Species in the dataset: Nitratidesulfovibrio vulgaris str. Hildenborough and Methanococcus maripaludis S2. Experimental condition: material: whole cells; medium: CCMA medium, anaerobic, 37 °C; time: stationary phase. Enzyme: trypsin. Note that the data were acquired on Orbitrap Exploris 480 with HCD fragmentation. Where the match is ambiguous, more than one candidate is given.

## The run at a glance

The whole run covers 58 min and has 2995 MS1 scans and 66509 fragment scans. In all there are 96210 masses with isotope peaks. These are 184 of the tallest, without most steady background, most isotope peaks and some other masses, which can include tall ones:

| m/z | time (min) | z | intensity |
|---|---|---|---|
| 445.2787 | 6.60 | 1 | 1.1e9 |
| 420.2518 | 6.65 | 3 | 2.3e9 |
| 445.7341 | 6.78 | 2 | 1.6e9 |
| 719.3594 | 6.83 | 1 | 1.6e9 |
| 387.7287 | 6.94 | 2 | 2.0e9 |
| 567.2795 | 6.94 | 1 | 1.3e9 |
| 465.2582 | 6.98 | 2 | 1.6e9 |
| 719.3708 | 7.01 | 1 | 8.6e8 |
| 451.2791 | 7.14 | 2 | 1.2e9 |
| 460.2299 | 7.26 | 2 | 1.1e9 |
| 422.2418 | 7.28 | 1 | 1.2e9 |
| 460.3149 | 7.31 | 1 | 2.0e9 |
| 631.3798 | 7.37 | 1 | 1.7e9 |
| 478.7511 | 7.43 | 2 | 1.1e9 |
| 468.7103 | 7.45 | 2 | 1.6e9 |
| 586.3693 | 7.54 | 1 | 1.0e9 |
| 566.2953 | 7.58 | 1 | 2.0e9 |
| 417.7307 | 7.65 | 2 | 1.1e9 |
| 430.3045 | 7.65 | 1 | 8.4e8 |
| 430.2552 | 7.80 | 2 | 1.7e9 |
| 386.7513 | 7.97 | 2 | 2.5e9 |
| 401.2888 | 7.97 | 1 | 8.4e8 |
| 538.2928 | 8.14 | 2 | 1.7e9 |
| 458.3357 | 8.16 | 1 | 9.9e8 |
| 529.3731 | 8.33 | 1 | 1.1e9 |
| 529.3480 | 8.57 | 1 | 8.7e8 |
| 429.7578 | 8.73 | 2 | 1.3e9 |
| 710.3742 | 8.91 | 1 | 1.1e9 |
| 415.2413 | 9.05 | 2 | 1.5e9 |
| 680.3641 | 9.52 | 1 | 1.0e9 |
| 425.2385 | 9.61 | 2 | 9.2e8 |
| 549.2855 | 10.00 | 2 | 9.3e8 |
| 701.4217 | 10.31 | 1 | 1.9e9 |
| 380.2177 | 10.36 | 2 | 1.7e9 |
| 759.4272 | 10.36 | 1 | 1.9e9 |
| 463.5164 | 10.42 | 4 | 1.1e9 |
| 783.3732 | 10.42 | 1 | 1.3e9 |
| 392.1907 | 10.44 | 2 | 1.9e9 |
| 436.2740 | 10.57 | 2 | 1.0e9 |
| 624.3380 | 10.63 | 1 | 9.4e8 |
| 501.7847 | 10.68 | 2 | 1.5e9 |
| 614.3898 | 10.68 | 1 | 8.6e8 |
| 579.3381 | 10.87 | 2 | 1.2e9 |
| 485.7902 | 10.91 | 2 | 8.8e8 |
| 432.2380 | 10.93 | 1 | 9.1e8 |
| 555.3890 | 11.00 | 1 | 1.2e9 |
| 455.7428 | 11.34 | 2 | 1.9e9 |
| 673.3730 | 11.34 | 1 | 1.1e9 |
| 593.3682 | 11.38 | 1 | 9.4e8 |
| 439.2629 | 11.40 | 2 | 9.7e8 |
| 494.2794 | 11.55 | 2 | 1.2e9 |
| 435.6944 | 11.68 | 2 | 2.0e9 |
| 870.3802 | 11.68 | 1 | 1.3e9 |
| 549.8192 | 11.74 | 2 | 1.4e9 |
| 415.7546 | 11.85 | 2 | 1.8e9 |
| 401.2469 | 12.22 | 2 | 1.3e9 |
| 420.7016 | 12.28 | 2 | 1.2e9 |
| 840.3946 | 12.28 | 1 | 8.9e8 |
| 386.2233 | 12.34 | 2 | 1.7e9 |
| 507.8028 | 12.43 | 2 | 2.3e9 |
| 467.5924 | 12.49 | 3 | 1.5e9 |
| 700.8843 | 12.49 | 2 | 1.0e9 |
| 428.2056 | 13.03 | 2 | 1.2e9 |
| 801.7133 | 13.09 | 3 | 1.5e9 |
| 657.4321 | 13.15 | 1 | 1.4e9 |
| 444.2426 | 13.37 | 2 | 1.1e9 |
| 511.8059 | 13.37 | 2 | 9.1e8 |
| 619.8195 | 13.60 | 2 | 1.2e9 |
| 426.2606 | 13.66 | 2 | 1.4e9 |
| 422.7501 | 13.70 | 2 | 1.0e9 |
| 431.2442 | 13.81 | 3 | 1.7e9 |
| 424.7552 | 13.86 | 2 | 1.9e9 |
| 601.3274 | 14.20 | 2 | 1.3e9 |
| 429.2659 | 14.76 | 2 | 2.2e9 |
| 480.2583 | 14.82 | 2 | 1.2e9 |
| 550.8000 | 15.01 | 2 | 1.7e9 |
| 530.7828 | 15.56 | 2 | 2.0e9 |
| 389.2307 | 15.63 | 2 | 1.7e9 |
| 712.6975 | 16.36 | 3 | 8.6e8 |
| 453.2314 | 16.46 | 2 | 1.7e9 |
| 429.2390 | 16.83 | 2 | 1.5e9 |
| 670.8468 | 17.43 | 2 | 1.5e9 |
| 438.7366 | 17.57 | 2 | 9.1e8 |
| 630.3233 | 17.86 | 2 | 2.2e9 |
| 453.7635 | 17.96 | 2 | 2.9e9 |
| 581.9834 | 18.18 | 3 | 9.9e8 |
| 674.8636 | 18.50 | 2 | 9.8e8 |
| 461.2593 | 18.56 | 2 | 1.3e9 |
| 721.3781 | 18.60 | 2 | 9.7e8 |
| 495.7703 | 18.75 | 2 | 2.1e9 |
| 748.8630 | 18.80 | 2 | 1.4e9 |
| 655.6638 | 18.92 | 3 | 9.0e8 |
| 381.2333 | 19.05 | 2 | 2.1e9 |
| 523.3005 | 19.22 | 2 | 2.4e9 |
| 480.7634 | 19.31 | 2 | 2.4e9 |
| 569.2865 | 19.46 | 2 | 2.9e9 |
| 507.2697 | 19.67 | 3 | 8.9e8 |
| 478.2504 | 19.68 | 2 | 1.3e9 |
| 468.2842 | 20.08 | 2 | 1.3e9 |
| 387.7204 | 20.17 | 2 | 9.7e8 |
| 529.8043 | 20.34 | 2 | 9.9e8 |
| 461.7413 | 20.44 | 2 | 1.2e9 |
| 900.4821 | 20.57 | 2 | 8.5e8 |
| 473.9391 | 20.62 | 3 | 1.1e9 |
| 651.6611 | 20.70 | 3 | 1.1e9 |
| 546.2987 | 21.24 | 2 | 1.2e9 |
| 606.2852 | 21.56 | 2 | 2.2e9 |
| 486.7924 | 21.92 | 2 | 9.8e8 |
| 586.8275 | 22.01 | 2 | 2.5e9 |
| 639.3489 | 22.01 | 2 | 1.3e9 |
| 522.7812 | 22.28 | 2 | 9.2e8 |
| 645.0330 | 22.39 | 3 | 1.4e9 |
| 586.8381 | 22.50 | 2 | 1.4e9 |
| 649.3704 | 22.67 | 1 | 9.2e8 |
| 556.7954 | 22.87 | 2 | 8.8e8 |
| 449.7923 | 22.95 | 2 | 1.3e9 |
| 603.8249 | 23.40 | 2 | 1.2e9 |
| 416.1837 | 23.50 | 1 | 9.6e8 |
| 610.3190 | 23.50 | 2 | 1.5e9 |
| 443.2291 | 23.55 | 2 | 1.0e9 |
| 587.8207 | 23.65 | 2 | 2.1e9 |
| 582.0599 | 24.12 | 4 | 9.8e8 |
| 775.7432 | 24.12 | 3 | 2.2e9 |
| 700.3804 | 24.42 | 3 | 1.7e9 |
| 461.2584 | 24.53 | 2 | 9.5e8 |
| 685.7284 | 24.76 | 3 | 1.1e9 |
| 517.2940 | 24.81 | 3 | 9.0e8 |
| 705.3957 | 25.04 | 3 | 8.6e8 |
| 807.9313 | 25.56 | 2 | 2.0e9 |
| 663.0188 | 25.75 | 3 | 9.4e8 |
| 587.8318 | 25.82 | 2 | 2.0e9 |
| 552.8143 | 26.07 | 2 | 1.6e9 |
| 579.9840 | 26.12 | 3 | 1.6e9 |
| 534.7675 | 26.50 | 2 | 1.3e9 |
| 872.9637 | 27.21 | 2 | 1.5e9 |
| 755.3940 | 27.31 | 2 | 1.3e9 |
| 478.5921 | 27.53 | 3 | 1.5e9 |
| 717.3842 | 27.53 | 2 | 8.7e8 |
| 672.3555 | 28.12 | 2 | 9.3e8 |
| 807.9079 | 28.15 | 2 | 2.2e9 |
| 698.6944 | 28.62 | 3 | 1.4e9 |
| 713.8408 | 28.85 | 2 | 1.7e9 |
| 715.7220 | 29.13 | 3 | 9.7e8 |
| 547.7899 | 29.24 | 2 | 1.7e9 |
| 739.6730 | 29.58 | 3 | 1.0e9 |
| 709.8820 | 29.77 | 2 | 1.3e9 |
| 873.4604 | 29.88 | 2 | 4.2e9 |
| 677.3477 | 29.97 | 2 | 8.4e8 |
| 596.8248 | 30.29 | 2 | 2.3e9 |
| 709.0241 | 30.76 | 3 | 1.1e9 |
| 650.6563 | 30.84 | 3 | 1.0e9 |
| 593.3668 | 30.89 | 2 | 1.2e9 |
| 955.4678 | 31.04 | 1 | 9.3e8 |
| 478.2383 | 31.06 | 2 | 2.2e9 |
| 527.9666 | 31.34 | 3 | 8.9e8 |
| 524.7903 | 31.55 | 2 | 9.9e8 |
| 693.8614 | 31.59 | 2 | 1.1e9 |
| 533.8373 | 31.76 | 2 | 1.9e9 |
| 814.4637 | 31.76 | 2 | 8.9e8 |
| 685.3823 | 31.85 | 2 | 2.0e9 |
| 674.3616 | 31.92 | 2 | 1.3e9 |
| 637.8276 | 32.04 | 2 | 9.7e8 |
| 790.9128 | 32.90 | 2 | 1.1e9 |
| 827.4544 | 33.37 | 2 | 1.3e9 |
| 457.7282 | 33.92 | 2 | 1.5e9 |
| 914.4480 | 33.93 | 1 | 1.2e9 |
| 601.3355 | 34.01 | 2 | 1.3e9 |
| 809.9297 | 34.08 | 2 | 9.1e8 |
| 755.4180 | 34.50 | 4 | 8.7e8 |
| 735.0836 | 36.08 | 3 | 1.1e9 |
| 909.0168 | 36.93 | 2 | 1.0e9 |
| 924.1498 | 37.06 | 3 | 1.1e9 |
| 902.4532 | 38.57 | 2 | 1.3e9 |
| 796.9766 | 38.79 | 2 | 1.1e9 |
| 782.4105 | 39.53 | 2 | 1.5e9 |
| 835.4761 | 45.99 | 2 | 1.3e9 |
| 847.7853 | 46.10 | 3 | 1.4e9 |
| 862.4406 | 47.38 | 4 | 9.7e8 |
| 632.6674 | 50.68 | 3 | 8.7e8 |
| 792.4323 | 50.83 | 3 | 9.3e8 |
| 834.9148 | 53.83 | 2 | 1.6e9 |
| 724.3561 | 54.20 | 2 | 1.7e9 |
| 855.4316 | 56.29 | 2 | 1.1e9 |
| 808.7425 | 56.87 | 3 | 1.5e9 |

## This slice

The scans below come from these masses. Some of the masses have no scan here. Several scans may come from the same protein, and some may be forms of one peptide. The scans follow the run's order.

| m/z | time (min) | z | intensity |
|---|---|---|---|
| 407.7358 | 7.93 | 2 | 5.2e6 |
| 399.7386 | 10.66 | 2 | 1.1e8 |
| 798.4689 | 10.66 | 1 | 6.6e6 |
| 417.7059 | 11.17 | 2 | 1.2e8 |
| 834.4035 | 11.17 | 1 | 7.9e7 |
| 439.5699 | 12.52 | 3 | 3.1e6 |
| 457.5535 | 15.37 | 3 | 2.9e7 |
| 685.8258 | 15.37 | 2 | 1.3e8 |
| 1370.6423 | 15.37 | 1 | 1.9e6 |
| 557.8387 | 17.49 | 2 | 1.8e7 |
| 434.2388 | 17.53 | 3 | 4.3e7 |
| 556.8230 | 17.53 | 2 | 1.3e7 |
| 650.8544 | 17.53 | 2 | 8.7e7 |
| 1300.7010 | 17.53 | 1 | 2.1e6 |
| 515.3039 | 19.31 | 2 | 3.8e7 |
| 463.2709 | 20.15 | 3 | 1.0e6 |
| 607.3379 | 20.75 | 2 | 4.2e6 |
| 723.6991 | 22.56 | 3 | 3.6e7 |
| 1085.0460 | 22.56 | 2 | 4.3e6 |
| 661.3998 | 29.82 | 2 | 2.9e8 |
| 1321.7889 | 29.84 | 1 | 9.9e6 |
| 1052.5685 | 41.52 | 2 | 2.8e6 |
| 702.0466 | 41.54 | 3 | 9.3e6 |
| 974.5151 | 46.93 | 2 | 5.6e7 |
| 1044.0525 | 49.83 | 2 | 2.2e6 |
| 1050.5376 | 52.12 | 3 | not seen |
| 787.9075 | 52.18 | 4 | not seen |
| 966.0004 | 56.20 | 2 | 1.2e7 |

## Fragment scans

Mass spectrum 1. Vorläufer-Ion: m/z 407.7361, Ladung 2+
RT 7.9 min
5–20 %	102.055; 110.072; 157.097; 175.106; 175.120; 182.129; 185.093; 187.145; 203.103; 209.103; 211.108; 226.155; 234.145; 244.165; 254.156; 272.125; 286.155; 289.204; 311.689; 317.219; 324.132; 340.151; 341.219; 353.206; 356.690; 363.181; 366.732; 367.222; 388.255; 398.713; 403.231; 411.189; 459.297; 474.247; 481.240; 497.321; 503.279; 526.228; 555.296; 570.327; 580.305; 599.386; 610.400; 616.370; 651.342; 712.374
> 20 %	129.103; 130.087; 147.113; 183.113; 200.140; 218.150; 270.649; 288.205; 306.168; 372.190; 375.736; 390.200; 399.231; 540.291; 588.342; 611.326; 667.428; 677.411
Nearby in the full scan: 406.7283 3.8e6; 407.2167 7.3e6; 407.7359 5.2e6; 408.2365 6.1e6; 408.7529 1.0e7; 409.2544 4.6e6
Peak assignments:
147.113	y(1)
244.165	y(2)
341.219	y(3)
497.321	y(4)
610.400	y(5)
667.428	y(6)
474.247	b(4)
286.155	b(5)^2
129.103	y(1)-H2O
130.087	y(1)-NH3
226.155	y(2)-H2O
375.736	precursor-CH4SO^2
Rank 1: M[Oxidation]GIRPPK, probability 0.90
Source protein: CDC48 cell division cycle protein family member (MMP0176, Q6M0U2, Methanococcus maripaludis)
Probably co-isolated: TTAHDIR [z=2] - y(1) 175.120, b(2) 203.103, y(2) 288.205, y(3) 403.231, b(5) 526.228, y(4) 540.291, y(5) 611.326, y(6) 712.374

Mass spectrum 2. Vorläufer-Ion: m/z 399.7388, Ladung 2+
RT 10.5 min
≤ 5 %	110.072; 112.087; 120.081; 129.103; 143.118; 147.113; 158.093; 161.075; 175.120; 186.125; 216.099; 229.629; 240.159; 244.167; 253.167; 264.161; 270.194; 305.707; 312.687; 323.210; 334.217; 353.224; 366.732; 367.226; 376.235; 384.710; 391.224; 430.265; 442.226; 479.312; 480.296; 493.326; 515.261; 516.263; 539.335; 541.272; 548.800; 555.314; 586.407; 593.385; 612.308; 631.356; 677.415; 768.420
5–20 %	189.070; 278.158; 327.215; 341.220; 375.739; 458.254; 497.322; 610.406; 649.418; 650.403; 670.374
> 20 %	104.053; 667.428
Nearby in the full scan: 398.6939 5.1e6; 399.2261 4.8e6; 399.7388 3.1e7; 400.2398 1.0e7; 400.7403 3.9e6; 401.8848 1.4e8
Relative to scan 1, this peptide measures about 15.99 Da lighter. Recurring here: that scan's y(1), y(2), y(3), y(4), y(5) and y(6). Moved by the same mass, divided by the ion's charge: scan 1's b(4) to 458.254, b(5)^2 to 278.158.
Peak assignments:
147.113	y(1)
244.167	y(2)
341.220	y(3)
497.322	y(4)
610.406	y(5)
305.707	y(5)^2
667.428	y(6)
334.217	y(6)^2
189.070	b(2)
458.254	b(4)
229.629	b(4)^2
555.314	b(5)
278.158	b(5)^2
129.103	y(1)-H2O
323.210	y(3)-H2O
479.312	y(4)-H2O
480.296	y(4)-NH3
593.385	y(5)-NH3
650.403	y(6)-NH3
161.075	a(2)
391.224	precursor-NH3^2
270.194	int(IR)
327.215	int(GIR)
104.053	Imm-M
112.087	Imm-R-NH3
Rank 1: MGIRPPK, probability 0.99
Source protein: CDC48 cell division cycle protein family member (MMP0176, Q6M0U2, Methanococcus maripaludis)

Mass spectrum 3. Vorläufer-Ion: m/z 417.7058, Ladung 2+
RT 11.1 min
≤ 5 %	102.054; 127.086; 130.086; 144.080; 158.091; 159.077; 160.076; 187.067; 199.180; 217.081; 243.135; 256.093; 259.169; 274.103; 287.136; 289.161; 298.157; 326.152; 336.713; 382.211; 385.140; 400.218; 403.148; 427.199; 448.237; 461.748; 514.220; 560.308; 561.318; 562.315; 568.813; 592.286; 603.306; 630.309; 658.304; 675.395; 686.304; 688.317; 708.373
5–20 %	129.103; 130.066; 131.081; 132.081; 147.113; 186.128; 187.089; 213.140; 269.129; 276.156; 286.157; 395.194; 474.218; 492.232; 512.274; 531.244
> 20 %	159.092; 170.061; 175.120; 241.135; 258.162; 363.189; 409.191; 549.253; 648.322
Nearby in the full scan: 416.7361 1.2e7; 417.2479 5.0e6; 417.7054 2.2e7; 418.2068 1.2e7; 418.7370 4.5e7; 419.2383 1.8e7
Peak assignments:
147.113	y(1)
276.156	y(2)
363.189	y(3)
492.232	y(4)
549.253	y(5)
648.322	y(6)
286.157	b(2)
129.103	y(1)-H2O
130.086	y(1)-NH3
474.218	y(4)-H2O
531.244	y(5)-H2O
630.309	y(6)-H2O
258.162	a(2)
409.191	precursor-NH3^2
217.081	int(ES)
256.093	int(GES-H2O)
274.103	int(GES)
403.148	int(GESE)
102.054	Imm-E
159.092	Imm-W
Rank 1: WVGESEK, probability 0.99
Source protein: CDC48 cell division cycle protein family member (MMP0176, Q6M0U2, Methanococcus maripaludis)

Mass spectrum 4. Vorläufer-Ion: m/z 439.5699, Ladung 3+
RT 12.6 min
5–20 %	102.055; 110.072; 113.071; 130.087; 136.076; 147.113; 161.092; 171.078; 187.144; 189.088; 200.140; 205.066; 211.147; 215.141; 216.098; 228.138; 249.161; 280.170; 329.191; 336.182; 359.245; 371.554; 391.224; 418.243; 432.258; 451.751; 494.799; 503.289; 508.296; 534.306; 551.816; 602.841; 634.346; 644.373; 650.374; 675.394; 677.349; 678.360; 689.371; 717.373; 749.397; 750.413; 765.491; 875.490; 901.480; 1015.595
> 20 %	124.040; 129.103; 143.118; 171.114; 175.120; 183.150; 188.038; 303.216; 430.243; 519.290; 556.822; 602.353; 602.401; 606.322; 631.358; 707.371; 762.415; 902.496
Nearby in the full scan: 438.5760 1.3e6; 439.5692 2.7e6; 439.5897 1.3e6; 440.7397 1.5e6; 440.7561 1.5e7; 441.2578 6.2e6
Peak assignments:
147.113	y(1)
503.289	y(4)
602.353	y(5)
717.373	y(6)
902.496	y(8)
451.751	y(8)^2
1015.595	y(9)
508.296	y(9)^2
556.822	y(10)^2
205.066	b(2)
129.103	y(1)-H2O
130.087	y(1)-NH3
750.413	b(8)-CH4SO
102.055	Imm-E
Rank 1: GM[Oxidation]PIGKDVNLEK, probability 0.90
Source protein: CDC48 cell division cycle protein family member (MMP0176, Q6M0U2, Methanococcus maripaludis)
Probably co-isolated: GITSSSLGR [z=2] - b(2) 171.114, y(1) 175.120, y(4) 432.258, y(5) 519.290, y(6) 606.322, y(7) 707.371

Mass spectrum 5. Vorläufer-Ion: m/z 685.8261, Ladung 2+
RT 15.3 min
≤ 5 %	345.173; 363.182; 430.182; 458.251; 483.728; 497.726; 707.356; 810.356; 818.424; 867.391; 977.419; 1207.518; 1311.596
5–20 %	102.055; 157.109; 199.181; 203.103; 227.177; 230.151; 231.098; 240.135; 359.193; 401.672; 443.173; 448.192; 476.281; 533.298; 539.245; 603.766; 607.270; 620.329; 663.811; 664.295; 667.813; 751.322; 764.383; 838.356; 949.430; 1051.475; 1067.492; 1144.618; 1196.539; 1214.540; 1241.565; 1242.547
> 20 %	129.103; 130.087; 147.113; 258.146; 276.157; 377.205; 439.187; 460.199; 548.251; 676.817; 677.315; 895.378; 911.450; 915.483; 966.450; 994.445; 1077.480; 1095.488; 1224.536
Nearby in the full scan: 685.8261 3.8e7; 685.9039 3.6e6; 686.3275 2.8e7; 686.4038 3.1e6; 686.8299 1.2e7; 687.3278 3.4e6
Peak assignments:
147.113	y(1)
276.157	y(2)
377.205	y(3)
533.298	y(5)
620.329	y(6)
707.356	y(7)
764.383	y(8)
911.450	y(9)
1214.540	y(12)
345.173	b(3)
460.199	b(4)
607.270	b(5)
664.295	b(6)
751.322	b(7)
838.356	b(8)
895.378	b(9)
448.192	b(9)^2
994.445	b(10)
497.726	b(10)^2
1095.488	b(11)
548.251	b(11)^2
1224.536	b(12)
129.103	y(1)-H2O
130.087	y(1)-NH3
258.146	y(2)-H2O
359.193	y(3)-H2O
1196.539	y(12)-H2O
443.173	b(4)-NH3
439.187	b(9)-H2O^2
977.419	b(10)-NH3
1077.480	b(11)-H2O
539.245	b(11)-H2O^2
1207.518	b(12)-NH3
603.766	b(12)-H2O^2
810.356	a(8)
966.450	a(10)
1067.492	a(11)
676.817	precursor-H2O^2
677.315	precursor-NH3^2
203.103	int(TE-CO)
231.098	int(TE)
102.055	Imm-E
Rank 1: RGMDFGSSGVTEK, probability 0.99
Source protein: CDC48 cell division cycle protein family member (MMP0176, Q6M0U2, Methanococcus maripaludis)

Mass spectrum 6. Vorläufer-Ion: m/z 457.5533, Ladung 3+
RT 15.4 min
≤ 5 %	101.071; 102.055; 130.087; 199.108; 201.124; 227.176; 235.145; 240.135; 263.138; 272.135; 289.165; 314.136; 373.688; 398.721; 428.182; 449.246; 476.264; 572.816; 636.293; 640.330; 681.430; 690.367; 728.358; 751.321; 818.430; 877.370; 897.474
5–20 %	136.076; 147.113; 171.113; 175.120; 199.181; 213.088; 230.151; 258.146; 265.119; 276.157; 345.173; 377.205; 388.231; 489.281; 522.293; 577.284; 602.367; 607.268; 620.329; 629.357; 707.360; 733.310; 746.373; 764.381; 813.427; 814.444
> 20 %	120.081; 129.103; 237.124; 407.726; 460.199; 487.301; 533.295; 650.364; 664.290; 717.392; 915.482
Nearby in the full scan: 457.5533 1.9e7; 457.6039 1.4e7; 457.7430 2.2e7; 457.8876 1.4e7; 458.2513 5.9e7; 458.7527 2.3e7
The same neutral mass as scan 5, in a different charge state and at about the same time. Recurring here: scan 5's b(7), y(1), y(2), y(3), y(5), y(6), y(7) and y(8).
Peak assignments:
147.113	y(1)
276.157	y(2)
377.205	y(3)
533.295	y(5)
620.329	y(6)
707.360	y(7)
764.381	y(8)
345.173	b(3)
460.199	b(4)
607.268	b(5)
664.290	b(6)
751.321	b(7)
129.103	y(1)-H2O
130.087	y(1)-NH3
258.146	y(2)-H2O
746.373	y(8)-H2O
373.688	y(8)-H2O^2
733.310	b(7)-H2O
877.370	b(9)-H2O
636.293	a(6)
102.055	Imm-E
120.081	Imm-F
Rank 1: RGMDFGSSGVTEK, probability 0.99
Source protein: CDC48 cell division cycle protein family member (MMP0176, Q6M0U2, Methanococcus maripaludis)
Probably co-isolated: TPDLSQVR [z=2] - y(1) 175.120, b(2) 199.108, b(3) 314.136, y(4) 489.281, y(5) 602.367, y(6) 717.392, y(7) 814.444

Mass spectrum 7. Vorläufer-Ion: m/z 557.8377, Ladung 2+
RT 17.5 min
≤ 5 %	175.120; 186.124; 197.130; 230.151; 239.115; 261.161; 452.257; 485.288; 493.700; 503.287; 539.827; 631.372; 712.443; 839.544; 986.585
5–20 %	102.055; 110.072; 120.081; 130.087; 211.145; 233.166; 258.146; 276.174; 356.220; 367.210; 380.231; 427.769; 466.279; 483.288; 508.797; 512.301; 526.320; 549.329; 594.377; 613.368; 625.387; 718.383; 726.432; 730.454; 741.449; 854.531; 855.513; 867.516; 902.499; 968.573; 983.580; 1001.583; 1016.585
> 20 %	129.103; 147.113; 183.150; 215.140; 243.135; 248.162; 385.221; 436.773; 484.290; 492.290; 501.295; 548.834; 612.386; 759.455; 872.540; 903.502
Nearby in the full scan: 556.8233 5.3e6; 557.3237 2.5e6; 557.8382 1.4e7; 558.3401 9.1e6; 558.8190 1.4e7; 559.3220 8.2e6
Peak assignments:
147.113	y(1)
248.162	y(2)
385.221	y(3)
484.290	y(4)
612.386	y(5)
759.455	y(6)
380.231	y(6)^2
872.540	y(7)
436.773	y(7)^2
1001.583	y(8)
501.295	y(8)^2
243.135	b(2)
356.220	b(3)
503.287	b(4)
730.454	b(6)
867.516	b(7)
129.103	y(1)-H2O
130.087	y(1)-NH3
230.151	y(2)-H2O
367.210	y(3)-H2O
466.279	y(4)-H2O
594.377	y(5)-H2O
741.449	y(6)-H2O
854.531	y(7)-H2O
855.513	y(7)-NH3
427.769	y(7)-H2O^2
983.580	y(8)-H2O
492.290	y(8)-H2O^2
613.368	b(5)-H2O
712.443	b(6)-H2O
215.140	a(2)
548.834	precursor-H2O^2
549.329	precursor-NH3^2
233.166	int(IF-CO)
239.115	int(HT)
261.161	int(IF)
276.174	int(FK)
512.301	int(FKVH)
102.055	Imm-E
110.072	Imm-H
120.081	Imm-F
Rank 1: LEIFKVHTK, probability 0.99
Source protein: CDC48 cell division cycle protein family member (MMP0176, Q6M0U2, Methanococcus maripaludis)

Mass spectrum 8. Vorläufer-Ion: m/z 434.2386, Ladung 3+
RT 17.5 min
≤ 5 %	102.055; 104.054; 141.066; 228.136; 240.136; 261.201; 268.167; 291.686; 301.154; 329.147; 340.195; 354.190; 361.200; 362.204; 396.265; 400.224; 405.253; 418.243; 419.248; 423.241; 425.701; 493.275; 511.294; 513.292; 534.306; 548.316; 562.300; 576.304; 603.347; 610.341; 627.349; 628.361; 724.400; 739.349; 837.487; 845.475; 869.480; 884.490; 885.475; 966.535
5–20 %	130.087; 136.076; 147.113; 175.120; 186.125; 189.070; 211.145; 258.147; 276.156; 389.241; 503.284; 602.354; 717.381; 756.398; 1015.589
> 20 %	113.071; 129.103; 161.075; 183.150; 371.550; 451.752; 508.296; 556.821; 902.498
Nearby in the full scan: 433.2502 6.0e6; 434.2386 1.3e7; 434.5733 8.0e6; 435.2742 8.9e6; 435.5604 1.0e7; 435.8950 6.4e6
Relative to scan 4, the neutral mass is about 15.99 Da lighter. The peaks in common include that scan's y(4), y(5), y(6), y(8), y(8)^2, y(9), y(9)^2 and y(10)^2. Shifted by that mass: scan 4's b(2) to 189.070.
Peak assignments:
147.113	y(1)
276.156	y(2)
389.241	y(3)
503.284	y(4)
602.354	y(5)
717.381	y(6)
845.475	y(7)
423.241	y(7)^2
902.498	y(8)
451.752	y(8)^2
1015.589	y(9)
508.296	y(9)^2
556.821	y(10)^2
371.550	y(10)^3
189.070	b(2)
129.103	y(1)-H2O
130.087	y(1)-NH3
258.147	y(2)-H2O
884.490	y(8)-H2O
885.475	y(8)-NH3
161.075	a(2)
183.150	int(PI-CO)
186.125	int(GK)
211.145	int(PI)
228.136	int(NL)
268.167	int(PIG)
301.154	int(GKD)
329.147	int(DVN)
396.265	int(PIGK)
102.055	Imm-E
104.054	Imm-M
Rank 1: GMPIGKDVNLEK, probability 0.99
Source protein: CDC48 cell division cycle protein family member (MMP0176, Q6M0U2, Methanococcus maripaludis)

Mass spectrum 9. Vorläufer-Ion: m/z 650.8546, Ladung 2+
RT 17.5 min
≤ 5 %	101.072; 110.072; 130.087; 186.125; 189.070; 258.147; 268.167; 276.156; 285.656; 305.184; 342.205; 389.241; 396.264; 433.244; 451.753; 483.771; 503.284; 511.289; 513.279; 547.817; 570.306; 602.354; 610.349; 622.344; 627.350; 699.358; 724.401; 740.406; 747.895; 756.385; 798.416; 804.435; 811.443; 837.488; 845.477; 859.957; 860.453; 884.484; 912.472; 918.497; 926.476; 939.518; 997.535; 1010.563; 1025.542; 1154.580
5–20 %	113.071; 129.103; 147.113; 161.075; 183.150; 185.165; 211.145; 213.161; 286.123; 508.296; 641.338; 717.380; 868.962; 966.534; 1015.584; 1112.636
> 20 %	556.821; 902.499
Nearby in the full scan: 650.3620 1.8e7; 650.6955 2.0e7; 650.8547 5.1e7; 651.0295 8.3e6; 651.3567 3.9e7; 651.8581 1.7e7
The same neutral mass as scan 8, in a different charge state and at about the same time. Shared peaks include that scan's y(5), y(6), y(7), y(8), y(8)^2, y(9), y(9)^2 and y(10)^2.
Peak assignments:
147.113	y(1)
276.156	y(2)
389.241	y(3)
503.284	y(4)
602.354	y(5)
717.380	y(6)
845.477	y(7)
902.499	y(8)
451.753	y(8)^2
1015.584	y(9)
508.296	y(9)^2
1112.636	y(10)
556.821	y(10)^2
622.344	y(11)^2
189.070	b(2)
286.123	b(3)
699.358	b(7)
798.416	b(8)
912.472	b(9)
1025.542	b(10)
513.279	b(10)^2
129.103	y(1)-H2O
130.087	y(1)-NH3
258.147	y(2)-H2O
884.484	y(8)-H2O
547.817	y(10)-H2O^2
161.075	a(2)
183.150	int(PI-CO)
186.125	int(GK)
211.145	int(PI)
268.167	int(PIG)
396.264	int(PIGK)
511.289	int(PIGKD)
Rank 1: GMPIGKDVNLEK, probability 0.99
Source protein: CDC48 cell division cycle protein family member (MMP0176, Q6M0U2, Methanococcus maripaludis)
Probably co-isolated: LVEIARAEGAQAVAHGATGK [z=3] - b(2) 213.161, y(3) 305.184, b(3) 342.205, y(5) 433.244, y(6) 570.306, y(7) 641.338, y(8) 740.406, y(9) 811.443, b(10) 1010.563

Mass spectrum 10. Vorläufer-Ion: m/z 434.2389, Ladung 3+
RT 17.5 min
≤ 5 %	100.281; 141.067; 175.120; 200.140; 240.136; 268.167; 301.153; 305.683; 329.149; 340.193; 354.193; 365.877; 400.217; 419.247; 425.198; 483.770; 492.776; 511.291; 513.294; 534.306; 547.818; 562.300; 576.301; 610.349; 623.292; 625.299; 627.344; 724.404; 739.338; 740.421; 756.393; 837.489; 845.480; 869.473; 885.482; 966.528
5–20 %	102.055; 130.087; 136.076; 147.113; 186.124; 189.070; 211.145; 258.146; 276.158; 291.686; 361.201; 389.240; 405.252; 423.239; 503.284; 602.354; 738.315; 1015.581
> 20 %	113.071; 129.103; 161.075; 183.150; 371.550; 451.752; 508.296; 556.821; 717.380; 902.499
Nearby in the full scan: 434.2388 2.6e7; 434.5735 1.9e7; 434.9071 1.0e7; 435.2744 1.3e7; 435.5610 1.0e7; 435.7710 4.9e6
Same neutral mass as scan 9, at another charge and at about the same time. The peaks in common include that scan's y(5), y(6), y(7), y(8), y(8)^2, y(9), y(9)^2 and y(10)^2.
Peak assignments:
147.113	y(1)
276.158	y(2)
389.240	y(3)
503.284	y(4)
602.354	y(5)
717.380	y(6)
845.480	y(7)
423.239	y(7)^2
902.499	y(8)
451.752	y(8)^2
1015.581	y(9)
508.296	y(9)^2
556.821	y(10)^2
371.550	y(10)^3
189.070	b(2)
129.103	y(1)-H2O
130.087	y(1)-NH3
258.146	y(2)-H2O
547.818	y(10)-H2O^2
161.075	a(2)
183.150	int(PI-CO)
186.124	int(GK)
211.145	int(PI)
268.167	int(PIG)
301.153	int(GKD)
329.149	int(DVN)
400.217	int(GKDV)
511.291	int(PIGKD)
102.055	Imm-E
Rank 1: GMPIGKDVNLEK, probability 0.99
Source protein: CDC48 cell division cycle protein family member (MMP0176, Q6M0U2, Methanococcus maripaludis)

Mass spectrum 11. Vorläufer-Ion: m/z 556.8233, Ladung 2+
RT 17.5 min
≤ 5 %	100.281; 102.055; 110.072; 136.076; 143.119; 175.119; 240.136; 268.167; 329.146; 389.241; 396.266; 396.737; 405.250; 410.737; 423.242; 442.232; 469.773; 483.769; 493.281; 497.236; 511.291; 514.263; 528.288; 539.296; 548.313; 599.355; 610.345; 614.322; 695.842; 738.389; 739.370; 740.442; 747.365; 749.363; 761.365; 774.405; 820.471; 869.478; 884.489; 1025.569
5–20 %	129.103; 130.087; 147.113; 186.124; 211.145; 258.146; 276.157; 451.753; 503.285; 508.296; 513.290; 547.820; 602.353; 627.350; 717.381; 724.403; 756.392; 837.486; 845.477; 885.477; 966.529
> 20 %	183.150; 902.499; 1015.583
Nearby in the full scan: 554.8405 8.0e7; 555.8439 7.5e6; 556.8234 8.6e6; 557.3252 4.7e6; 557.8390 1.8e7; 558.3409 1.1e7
Against scan 8, this peptide measures about 188.06 Da lighter. The two peak together, so the shorter may have broken off the longer in the ion source. Shared peaks include that scan's y(5), y(6), y(7), y(7)^2, y(8), y(8)^2, y(9) and y(9)^2.
Peak assignments:
147.113	y(1)
276.157	y(2)
389.241	y(3)
503.285	y(4)
602.353	y(5)
717.381	y(6)
845.477	y(7)
423.242	y(7)^2
902.499	y(8)
451.753	y(8)^2
1015.583	y(9)
508.296	y(9)^2
211.145	b(2)
268.167	b(3)
396.266	b(4)
511.291	b(5)
724.403	b(7)
837.486	b(8)
966.529	b(9)
483.769	b(9)^2
129.103	y(1)-H2O
130.087	y(1)-NH3
258.146	y(2)-H2O
884.489	y(8)-H2O
885.477	y(8)-NH3
493.281	b(5)-H2O
410.737	b(8)-NH3^2
183.150	a(2)
547.820	precursor-H2O^2
548.313	precursor-NH3^2
186.124	int(GK)
329.146	int(DVN)
442.232	int(DVNL)
102.055	Imm-E
Rank 1: PIGKDVNLEK, probability 0.99
Source protein: CDC48 cell division cycle protein family member (MMP0176, Q6M0U2, Methanococcus maripaludis)

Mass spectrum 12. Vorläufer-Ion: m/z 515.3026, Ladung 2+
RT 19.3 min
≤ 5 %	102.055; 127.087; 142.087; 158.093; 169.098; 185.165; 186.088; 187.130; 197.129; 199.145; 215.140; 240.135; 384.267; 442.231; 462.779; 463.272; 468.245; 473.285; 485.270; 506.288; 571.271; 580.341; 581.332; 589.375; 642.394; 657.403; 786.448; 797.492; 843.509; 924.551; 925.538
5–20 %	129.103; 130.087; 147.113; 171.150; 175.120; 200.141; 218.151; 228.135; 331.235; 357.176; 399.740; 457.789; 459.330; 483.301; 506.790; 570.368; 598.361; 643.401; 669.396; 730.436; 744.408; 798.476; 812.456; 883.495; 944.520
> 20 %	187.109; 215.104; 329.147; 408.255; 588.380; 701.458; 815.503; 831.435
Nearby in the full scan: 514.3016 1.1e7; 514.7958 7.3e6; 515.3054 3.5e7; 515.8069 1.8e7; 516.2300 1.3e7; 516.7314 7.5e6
Peak assignments:
147.113	y(1)
218.151	y(2)
331.235	y(3)
459.330	y(4)
701.458	y(6)
815.503	y(7)
408.255	y(7)^2
457.789	y(8)^2
215.104	b(2)
329.147	b(3)
442.231	b(4)
571.271	b(5)
812.456	b(7)
883.495	b(8)
129.103	y(1)-H2O
130.087	y(1)-NH3
200.141	y(2)-H2O
570.368	y(5)-H2O
797.492	y(7)-H2O
798.476	y(7)-NH3
399.740	y(7)-NH3^2
187.109	a(2)
506.790	precursor-NH3^2
228.135	int(NL)
357.176	int(NLE)
485.270	int(NLEK)
102.055	Imm-E
Rank 1: DVNLEKLAK, probability 0.99
Source protein: CDC48 cell division cycle protein family member (MMP0176, Q6M0U2, Methanococcus maripaludis)

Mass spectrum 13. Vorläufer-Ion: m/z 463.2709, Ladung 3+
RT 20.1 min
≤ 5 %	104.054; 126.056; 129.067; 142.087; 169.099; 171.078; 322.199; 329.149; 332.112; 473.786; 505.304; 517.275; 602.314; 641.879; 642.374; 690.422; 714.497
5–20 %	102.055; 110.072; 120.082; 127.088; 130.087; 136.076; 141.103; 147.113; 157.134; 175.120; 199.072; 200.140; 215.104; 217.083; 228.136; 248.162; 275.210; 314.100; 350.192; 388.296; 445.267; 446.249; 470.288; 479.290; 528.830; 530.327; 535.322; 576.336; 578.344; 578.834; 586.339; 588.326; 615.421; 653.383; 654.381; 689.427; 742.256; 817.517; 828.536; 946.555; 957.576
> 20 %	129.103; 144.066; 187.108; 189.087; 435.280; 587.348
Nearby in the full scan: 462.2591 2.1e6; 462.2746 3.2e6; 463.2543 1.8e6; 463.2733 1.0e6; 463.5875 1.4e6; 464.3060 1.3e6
Against scan 12, the neutral mass is about 358.20 Da heavier. The peaks in common include scan 12's b(2), b(3) and y(1). Shifted by that mass, divided by the ion's charge: scan 12's y(3) to 689.427 (y(6) here), y(4) to 817.517 (y(7) here), y(7)^2 to 587.348 (y(10)^2 here).
Peak assignments:
147.113	y(1)
248.162	y(2)
505.304	y(4)
576.336	y(5)
689.427	y(6)
817.517	y(7)
946.555	y(8)
473.786	y(8)^2
530.327	y(9)^2
587.348	y(10)^2
215.104	b(2)
329.149	b(3)
350.192	b(6)^2
129.103	y(1)-H2O
130.087	y(1)-NH3
578.344	y(10)-H2O^2
578.834	y(10)-NH3^2
187.108	a(2)
200.140	int(AK)
228.136	int(NL)
102.055	Imm-E
Rank 1: DVNLEKLAKETK, probability 0.90
Source protein: CDC48 cell division cycle protein family member (MMP0176, Q6M0U2, Methanococcus maripaludis)

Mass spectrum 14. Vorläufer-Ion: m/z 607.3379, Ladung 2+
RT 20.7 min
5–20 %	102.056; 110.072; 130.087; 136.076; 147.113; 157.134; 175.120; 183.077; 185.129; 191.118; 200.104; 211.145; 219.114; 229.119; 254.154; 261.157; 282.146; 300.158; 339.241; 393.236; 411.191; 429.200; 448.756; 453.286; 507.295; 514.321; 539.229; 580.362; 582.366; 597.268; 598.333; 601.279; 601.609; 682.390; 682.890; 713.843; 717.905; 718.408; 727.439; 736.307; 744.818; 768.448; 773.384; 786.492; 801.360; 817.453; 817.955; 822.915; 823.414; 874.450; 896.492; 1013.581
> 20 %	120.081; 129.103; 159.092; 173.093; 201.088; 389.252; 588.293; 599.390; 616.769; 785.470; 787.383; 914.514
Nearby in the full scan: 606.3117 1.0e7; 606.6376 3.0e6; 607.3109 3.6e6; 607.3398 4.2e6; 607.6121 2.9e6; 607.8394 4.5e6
Peak assignments:
147.113	y(1)
261.157	y(2)
389.252	y(3)
599.390	y(5)
785.470	y(6)
393.236	y(6)^2
914.514	y(7)
1013.581	y(8)
507.295	y(8)^2
201.088	b(2)
300.158	b(3)
429.200	b(4)
129.103	y(1)-H2O
130.087	y(1)-NH3
582.366	y(5)-NH3
768.448	y(6)-NH3
448.756	y(7)-H2O^2
183.077	b(2)-H2O
282.146	b(3)-H2O
411.191	b(4)-H2O
597.268	b(5)-H2O
102.056	a(1)
173.093	a(2)
598.333	precursor-H2O^2
211.145	int(PI)
229.119	int(VE)
339.241	int(PIK)
453.286	int(PIKN)
159.092	Imm-W
Rank 1: EAVEWPIKNK, probability 0.99
Source protein: CDC48 cell division cycle protein family member (MMP0176, Q6M0U2, Methanococcus maripaludis)

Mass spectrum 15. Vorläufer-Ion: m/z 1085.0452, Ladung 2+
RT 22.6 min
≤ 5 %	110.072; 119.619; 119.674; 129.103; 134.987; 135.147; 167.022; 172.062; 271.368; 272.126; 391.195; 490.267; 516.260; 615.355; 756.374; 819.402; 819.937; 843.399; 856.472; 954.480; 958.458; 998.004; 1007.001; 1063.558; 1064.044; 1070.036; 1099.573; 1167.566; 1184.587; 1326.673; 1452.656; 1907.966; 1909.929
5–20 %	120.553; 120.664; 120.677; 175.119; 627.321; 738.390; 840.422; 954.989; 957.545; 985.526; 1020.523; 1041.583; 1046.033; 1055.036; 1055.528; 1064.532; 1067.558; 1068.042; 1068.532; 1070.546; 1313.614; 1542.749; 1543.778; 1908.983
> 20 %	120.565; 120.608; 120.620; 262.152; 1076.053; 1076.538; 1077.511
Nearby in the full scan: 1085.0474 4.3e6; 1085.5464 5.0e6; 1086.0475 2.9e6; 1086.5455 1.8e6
Peak assignments:
175.119	y(1)
262.152	y(2)
391.195	y(3)
490.267	y(4)
627.321	y(5)
756.374	y(6)
843.399	y(7)
1184.587	y(10)
1313.614	y(11)
1020.523	y(18)^2
272.126	b(3)
856.472	b(8)
985.526	b(9)
1099.573	b(10)
1326.673	b(12)
1542.749	b(14)
840.422	b(15)^2
954.480	b(17)^2
1452.656	y(12)-NH3
1076.053	precursor-H2O^2
1076.538	precursor-NH3^2
110.072	Imm-H
954.989	b(17)^2+i
Rank 1: EAAMIALRENINSEHVESR, probability 0.99
Source protein: CDC48 cell division cycle protein family member (MMP0176, Q6M0U2, Methanococcus maripaludis)

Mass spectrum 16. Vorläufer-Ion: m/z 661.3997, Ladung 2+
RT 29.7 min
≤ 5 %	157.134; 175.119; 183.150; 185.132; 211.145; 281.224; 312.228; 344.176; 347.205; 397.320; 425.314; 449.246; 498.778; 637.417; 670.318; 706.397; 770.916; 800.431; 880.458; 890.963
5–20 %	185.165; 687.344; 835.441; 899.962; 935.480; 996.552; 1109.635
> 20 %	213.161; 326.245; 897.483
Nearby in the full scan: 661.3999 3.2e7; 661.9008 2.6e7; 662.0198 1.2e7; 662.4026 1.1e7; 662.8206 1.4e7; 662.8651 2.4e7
Peak assignments:
175.119	y(1)
347.205	y(3)
687.344	y(6)
344.176	y(6)^2
800.431	y(7)
897.483	y(8)
449.246	y(8)^2
996.552	y(9)
498.778	y(9)^2
1109.635	y(10)
213.161	b(2)
326.245	b(3)
425.314	b(4)
670.318	y(6)-NH3
880.458	y(8)-NH3
185.165	a(2)
397.320	a(4)
183.150	int(PI-CO)
211.145	int(PI)
312.228	int(VLV)
Rank 1: IVLVPIPNETAR, probability 0.99
Source protein: CDC48 cell division cycle protein family member (MMP0176, Q6M0U2, Methanococcus maripaludis)

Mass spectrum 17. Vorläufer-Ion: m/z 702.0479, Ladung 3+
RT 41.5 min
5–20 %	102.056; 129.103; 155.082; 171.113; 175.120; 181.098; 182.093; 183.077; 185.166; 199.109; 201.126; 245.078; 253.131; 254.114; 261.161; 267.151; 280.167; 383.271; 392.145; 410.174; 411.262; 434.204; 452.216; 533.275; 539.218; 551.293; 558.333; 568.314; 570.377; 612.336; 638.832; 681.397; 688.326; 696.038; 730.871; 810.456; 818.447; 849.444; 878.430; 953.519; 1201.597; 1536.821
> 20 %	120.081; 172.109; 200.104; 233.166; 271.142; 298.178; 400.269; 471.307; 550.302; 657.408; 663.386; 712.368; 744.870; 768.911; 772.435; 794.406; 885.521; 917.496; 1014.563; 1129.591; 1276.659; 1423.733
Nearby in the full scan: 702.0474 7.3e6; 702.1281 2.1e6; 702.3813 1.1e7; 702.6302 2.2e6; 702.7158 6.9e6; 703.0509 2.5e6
Peak assignments:
175.120	y(1)
400.269	y(3)
471.307	y(4)
570.377	y(5)
657.408	y(6)
772.435	y(7)
885.521	y(8)
1014.563	y(9)
1129.591	y(10)
1276.659	y(11)
638.832	y(11)^2
1423.733	y(12)
712.368	y(12)^2
1536.821	y(13)
768.911	y(13)^2
818.447	y(14)^2
917.496	y(16)^2
200.104	b(2)
271.142	b(3)
568.314	b(6)
681.397	b(7)
182.093	b(2)-H2O
183.077	b(2)-NH3
253.131	b(3)-H2O
254.114	b(3)-NH3
452.216	b(5)-NH3
550.302	b(6)-H2O
663.386	b(7)-H2O
810.456	b(8)-H2O
1201.597	b(11)-H2O
172.109	a(2)
696.038	precursor-H2O^3
171.113	int(VA)
181.098	int(PT-H2O)
199.109	int(PT)
201.126	int(TV)
233.166	int(IF-CO)
245.078	int(DE)
261.161	int(IF)
280.167	int(PTV-H2O)
298.178	int(PTV)
392.145	int(FDE)
410.174	int(FFD)
411.262	int(PTVI)
539.218	int(FFDE)
558.333	int(PTVIF)
102.056	Imm-E
120.081	Imm-F
Rank 1: QAAPTVIFFDEIDSVAPKR, probability 0.99
Source protein: CDC48 cell division cycle protein family member (MMP0176, Q6M0U2, Methanococcus maripaludis)

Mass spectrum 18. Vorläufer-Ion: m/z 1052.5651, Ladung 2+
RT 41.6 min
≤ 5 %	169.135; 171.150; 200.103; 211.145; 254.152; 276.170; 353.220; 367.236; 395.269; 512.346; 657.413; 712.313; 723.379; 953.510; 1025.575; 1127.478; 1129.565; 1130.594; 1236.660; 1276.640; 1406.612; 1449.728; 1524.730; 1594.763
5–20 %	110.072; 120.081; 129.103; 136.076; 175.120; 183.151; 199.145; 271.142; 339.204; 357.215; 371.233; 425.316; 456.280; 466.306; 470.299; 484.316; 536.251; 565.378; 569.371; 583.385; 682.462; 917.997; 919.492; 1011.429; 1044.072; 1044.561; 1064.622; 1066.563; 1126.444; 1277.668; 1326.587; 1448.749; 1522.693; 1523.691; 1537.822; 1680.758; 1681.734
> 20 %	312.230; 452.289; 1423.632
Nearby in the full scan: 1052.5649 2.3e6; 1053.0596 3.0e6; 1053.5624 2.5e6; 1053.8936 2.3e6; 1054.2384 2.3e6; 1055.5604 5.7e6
Same neutral mass as scan 17, at another charge and at about the same time. Shared peaks include scan 17's b(2), b(3), y(1), y(6) and y(11).
Peak assignments:
175.120	y(1)
657.413	y(6)
1129.565	y(10)
1276.640	y(11)
200.103	b(2)
271.142	b(3)
120.081	Imm-F
Rank 1: QAAPTVIFFDEIDSVAPKR, probability 0.90
Source protein: CDC48 cell division cycle protein family member (MMP0176, Q6M0U2, Methanococcus maripaludis)

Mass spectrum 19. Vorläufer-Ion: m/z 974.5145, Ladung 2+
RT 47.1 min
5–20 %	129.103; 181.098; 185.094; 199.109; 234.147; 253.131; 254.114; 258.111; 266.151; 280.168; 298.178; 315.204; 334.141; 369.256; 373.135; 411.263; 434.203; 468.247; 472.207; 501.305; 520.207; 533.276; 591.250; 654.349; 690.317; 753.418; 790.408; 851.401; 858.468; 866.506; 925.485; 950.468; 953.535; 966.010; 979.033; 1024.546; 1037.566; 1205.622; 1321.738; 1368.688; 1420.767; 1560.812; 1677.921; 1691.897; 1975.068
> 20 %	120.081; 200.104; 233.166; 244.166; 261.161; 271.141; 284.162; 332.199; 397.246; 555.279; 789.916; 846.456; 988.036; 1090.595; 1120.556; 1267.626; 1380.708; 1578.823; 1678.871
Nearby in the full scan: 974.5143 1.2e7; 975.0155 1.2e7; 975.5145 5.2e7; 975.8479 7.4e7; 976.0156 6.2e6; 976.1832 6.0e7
Against scan 18, this peptide measures about 156.10 Da lighter. Recurring here: scan 18's b(2) and b(3). Shifted by that mass: scan 18's y(6) to 501.305 (y(5) here), y(11) to 1120.556 (y(10) here).
Peak assignments:
244.166	y(2)
315.204	y(3)
501.305	y(5)
1120.556	y(10)
1267.626	y(11)
1380.708	y(12)
200.104	b(2)
271.141	b(3)
129.103	y(1)-H2O
298.178	y(3)-NH3
397.246	y(4)-NH3
253.131	b(3)-H2O
254.114	b(3)-NH3
411.263	int(PTVI)
120.081	Imm-F
Rank 1: QAAPTVIFFDEIDSVAPK, probability 0.99
Source protein: CDC48 cell division cycle protein family member (MMP0176, Q6M0U2, Methanococcus maripaludis)

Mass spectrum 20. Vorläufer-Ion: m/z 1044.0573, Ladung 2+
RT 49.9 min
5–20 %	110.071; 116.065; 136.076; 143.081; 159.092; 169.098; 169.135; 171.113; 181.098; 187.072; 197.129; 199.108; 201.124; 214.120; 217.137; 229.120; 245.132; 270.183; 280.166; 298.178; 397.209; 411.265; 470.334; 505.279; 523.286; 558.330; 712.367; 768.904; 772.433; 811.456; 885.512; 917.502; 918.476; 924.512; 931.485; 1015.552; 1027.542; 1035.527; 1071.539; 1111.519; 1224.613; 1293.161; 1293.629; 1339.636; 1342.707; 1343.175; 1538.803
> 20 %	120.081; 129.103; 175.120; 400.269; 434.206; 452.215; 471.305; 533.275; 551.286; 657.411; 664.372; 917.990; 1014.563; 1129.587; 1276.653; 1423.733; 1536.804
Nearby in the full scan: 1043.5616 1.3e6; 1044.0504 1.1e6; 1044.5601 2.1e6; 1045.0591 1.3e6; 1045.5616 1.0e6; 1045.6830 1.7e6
Against scan 18, the neutral mass is about 17.02 Da lighter. Shared peaks include that scan's y(1), y(6), y(10) and y(11).
Peak assignments:
175.120	y(1)
400.269	y(3)
471.305	y(4)
657.411	y(6)
772.433	y(7)
885.512	y(8)
1014.563	y(9)
1129.587	y(10)
1276.653	y(11)
1423.733	y(12)
712.367	y(12)^2
1536.804	y(13)
768.904	y(13)^2
917.502	y(16)^2
452.215	b(5)
551.286	b(6)
664.372	b(7)
434.206	b(5)-H2O
533.275	b(6)-H2O
523.286	a(6)
1035.527	precursor-NH3^2
143.081	int(AA)
169.098	int(AP)
171.113	int(VA)
181.098	int(PT-H2O)
199.108	int(PT)
201.124	int(TV)
229.120	int(ID)
280.166	int(PTV-H2O)
298.178	int(PTV)
411.265	int(PTVI)
558.330	int(PTVIF)
120.081	Imm-F
Rank 1: [Gln->pyro-Glu]-QAAPTVIFFDEIDSVAPKR, probability 0.90
Source protein: CDC48 cell division cycle protein family member (MMP0176, Q6M0U2, Methanococcus maripaludis)

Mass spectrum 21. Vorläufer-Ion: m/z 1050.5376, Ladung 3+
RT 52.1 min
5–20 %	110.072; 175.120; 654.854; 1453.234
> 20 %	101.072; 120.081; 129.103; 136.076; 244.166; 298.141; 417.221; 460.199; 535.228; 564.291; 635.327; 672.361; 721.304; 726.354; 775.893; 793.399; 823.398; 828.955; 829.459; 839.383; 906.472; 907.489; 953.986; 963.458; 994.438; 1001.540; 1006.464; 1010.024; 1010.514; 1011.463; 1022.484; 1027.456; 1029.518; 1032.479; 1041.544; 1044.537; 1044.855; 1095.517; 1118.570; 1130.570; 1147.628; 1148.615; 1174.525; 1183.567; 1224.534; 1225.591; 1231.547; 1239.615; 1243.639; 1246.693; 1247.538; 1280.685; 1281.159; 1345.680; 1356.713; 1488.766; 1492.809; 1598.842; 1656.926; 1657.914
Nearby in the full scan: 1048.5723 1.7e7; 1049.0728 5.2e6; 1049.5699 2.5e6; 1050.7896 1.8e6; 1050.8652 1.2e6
Peak assignments:
244.166	y(2)
672.361	y(6)
1029.518	y(9)
1130.570	y(10)
1243.639	y(11)
1356.713	y(12)
1598.842	y(14)
460.199	b(4)
994.438	b(10)
1224.534	b(12)
726.354	b(14)^2
775.893	b(15)^2
1010.024	b(19)^2
1453.234	b(27)^2
129.103	y(1)-H2O
1147.628	y(21)-NH3^2
1044.537	precursor-NH3^3
101.072	Imm-Q
120.081	Imm-F
Rank 1: RGMDFGSSGVTEKVVNQLLTELDGLEEPK isolated at M+1, probability 0.50; or RGMDFGSSGVTEKVVN[Deamidated]QLLTELDGLEEPK, probability 0.30; or RGMDFGSSGVTEKVVNQ[Deamidated]LLTELDGLEEPK, probability 0.05
Source protein: CDC48 cell division cycle protein family member (MMP0176, Q6M0U2, Methanococcus maripaludis)

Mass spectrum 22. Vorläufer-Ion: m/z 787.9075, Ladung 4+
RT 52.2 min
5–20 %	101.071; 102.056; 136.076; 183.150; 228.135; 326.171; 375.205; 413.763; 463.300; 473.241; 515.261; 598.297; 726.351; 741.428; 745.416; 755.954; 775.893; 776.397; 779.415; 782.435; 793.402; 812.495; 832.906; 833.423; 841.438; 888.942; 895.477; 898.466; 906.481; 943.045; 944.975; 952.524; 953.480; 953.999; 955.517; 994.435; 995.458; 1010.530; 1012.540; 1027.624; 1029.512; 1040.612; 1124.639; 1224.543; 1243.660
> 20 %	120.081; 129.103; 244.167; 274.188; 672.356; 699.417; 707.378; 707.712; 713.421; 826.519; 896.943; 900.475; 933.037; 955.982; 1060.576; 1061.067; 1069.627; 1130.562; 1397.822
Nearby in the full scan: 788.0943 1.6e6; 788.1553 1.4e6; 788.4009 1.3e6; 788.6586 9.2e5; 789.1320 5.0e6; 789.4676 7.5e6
Peak assignments:
244.167	y(2)
672.356	y(6)
900.475	y(8)
1029.512	y(9)
515.261	y(9)^2
1130.562	y(10)
1243.660	y(11)
994.435	b(10)
1224.543	b(12)
726.351	b(14)^2
775.893	b(15)^2
832.906	b(16)^2
896.943	b(17)^2
598.297	b(17)^3
953.480	b(18)^2
707.378	b(20)^3
129.103	y(1)-H2O
944.975	b(18)-NH3^2
101.071	Imm-Q
102.056	Imm-E
120.081	Imm-F
707.712	b(20)^3+i
776.397	b(15)^2+i
Rank 1: RGMDFGSSGVTEKVVNQLLTELDGLEEPK, probability 0.90
Source protein: CDC48 cell division cycle protein family member (MMP0176, Q6M0U2, Methanococcus maripaludis)

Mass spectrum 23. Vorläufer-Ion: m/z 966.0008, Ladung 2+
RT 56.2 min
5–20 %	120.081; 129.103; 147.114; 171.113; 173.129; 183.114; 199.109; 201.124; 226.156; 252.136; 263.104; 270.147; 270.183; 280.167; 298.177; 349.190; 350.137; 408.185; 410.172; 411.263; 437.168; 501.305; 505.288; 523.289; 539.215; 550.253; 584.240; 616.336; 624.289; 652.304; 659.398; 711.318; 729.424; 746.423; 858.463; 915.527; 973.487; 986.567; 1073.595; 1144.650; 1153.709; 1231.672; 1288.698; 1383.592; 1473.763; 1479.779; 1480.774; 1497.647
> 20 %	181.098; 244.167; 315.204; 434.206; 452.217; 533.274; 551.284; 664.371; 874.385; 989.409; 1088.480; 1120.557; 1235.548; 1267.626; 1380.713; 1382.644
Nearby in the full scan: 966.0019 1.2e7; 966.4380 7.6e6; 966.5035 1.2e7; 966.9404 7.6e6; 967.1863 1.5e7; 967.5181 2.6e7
Against scan 19, this peptide measures about 17.03 Da lighter. Shared peaks include scan 19's y(2), y(3), y(5), y(10), y(11) and y(12).
Peak assignments:
147.114	y(1)
244.167	y(2)
315.204	y(3)
501.305	y(5)
616.336	y(6)
729.424	y(7)
858.463	y(8)
973.487	y(9)
1120.557	y(10)
1267.626	y(11)
1380.713	y(12)
1479.779	y(13)
452.217	b(5)
551.284	b(6)
664.371	b(7)
129.103	y(1)-H2O
226.156	y(2)-H2O
298.177	y(3)-NH3
434.206	b(5)-H2O
533.274	b(6)-H2O
523.289	a(6)
171.113	int(VA)
181.098	int(PT-H2O)
199.109	int(PT)
252.136	int(APT-H2O)
263.104	int(FD)
270.147	int(APT)
410.172	int(FFD)
411.263	int(PTVI)
539.215	int(FFDE)
120.081	Imm-F
1480.774	y(13)+i
Rank 1: [Gln->pyro-Glu]-QAAPTVIFFDEIDSVAPK, probability 0.99
Source protein: CDC48 cell division cycle protein family member (MMP0176, Q6M0U2, Methanococcus maripaludis)
Probably co-isolated: ISSFDFFVDYSGSMAMK [z=2] - b(2) 201.124, y(3) 349.190, b(5) 550.253, y(6) 624.289, y(7) 711.318, y(8) 874.385, y(9) 989.409, y(10) 1088.480, y(11) 1235.548, y(13) 1497.647

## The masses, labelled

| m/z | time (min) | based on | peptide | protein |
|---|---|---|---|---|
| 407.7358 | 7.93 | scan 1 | M[Oxidation]GIRPPK | CDC48 cell division cycle protein family member (Q6M0U2) |
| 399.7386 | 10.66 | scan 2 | MGIRPPK | CDC48 cell division cycle protein family member (Q6M0U2) |
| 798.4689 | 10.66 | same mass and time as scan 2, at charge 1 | MGIRPPK | CDC48 cell division cycle protein family member (Q6M0U2) |
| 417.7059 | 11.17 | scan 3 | WVGESEK | CDC48 cell division cycle protein family member (Q6M0U2) |
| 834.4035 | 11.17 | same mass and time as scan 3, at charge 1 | WVGESEK | CDC48 cell division cycle protein family member (Q6M0U2) |
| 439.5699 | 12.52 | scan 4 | GM[Oxidation]PIGKDVNLEK | CDC48 cell division cycle protein family member (Q6M0U2) |
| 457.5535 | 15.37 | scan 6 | RGMDFGSSGVTEK | CDC48 cell division cycle protein family member (Q6M0U2) |
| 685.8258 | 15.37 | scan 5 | RGMDFGSSGVTEK | CDC48 cell division cycle protein family member (Q6M0U2) |
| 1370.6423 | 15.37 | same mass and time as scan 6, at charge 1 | RGMDFGSSGVTEK | CDC48 cell division cycle protein family member (Q6M0U2) |
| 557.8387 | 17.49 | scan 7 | LEIFKVHTK | CDC48 cell division cycle protein family member (Q6M0U2) |
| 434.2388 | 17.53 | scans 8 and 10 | GMPIGKDVNLEK | CDC48 cell division cycle protein family member (Q6M0U2) |
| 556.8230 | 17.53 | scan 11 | PIGKDVNLEK | CDC48 cell division cycle protein family member (Q6M0U2) |
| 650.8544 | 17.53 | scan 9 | GMPIGKDVNLEK | CDC48 cell division cycle protein family member (Q6M0U2) |
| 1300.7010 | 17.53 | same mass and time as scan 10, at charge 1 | GMPIGKDVNLEK | CDC48 cell division cycle protein family member (Q6M0U2) |
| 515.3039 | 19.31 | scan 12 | DVNLEKLAK | CDC48 cell division cycle protein family member (Q6M0U2) |
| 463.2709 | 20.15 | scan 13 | DVNLEKLAKETK | CDC48 cell division cycle protein family member (Q6M0U2) |
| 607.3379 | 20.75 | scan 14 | EAVEWPIKNK | CDC48 cell division cycle protein family member (Q6M0U2) |
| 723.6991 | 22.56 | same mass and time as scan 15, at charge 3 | EAAMIALRENINSEHVESR | CDC48 cell division cycle protein family member (Q6M0U2) |
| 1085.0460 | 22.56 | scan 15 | EAAMIALRENINSEHVESR | CDC48 cell division cycle protein family member (Q6M0U2) |
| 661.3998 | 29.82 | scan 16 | IVLVPIPNETAR | CDC48 cell division cycle protein family member (Q6M0U2) |
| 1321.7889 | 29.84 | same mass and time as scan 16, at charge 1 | IVLVPIPNETAR | CDC48 cell division cycle protein family member (Q6M0U2) |
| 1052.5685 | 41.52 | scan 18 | QAAPTVIFFDEIDSVAPKR | CDC48 cell division cycle protein family member (Q6M0U2) |
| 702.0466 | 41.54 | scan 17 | QAAPTVIFFDEIDSVAPKR | CDC48 cell division cycle protein family member (Q6M0U2) |
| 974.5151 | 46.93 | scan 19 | QAAPTVIFFDEIDSVAPK | CDC48 cell division cycle protein family member (Q6M0U2) |
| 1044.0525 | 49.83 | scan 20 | [Gln->pyro-Glu]-QAAPTVIFFDEIDSVAPKR | CDC48 cell division cycle protein family member (Q6M0U2) |
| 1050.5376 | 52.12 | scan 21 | RGMDFGSSGVTEKVVNQLLTELDGLEEPK isolated at M+1 (uncertain) | CDC48 cell division cycle protein family member (Q6M0U2) |
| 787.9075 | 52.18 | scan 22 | RGMDFGSSGVTEKVVNQLLTELDGLEEPK | CDC48 cell division cycle protein family member (Q6M0U2) |
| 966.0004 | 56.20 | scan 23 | [Gln->pyro-Glu]-QAAPTVIFFDEIDSVAPK | CDC48 cell division cycle protein family member (Q6M0U2) |

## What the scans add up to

- Scans 1, 2, 3, 4, 5, 6, 7, 8, 9, 10, 11, 12, 13, 14, 15, 16, 17, 18, 19, 20, 21, 22 and 23: 14 peptides of CDC48 cell division cycle protein family member (MMP0176, Q6M0U2, Methanococcus maripaludis). These scans cover residues 521-530, 536-542, 581-587, 598-644, 671-709 and 722-740 of its 788 residues.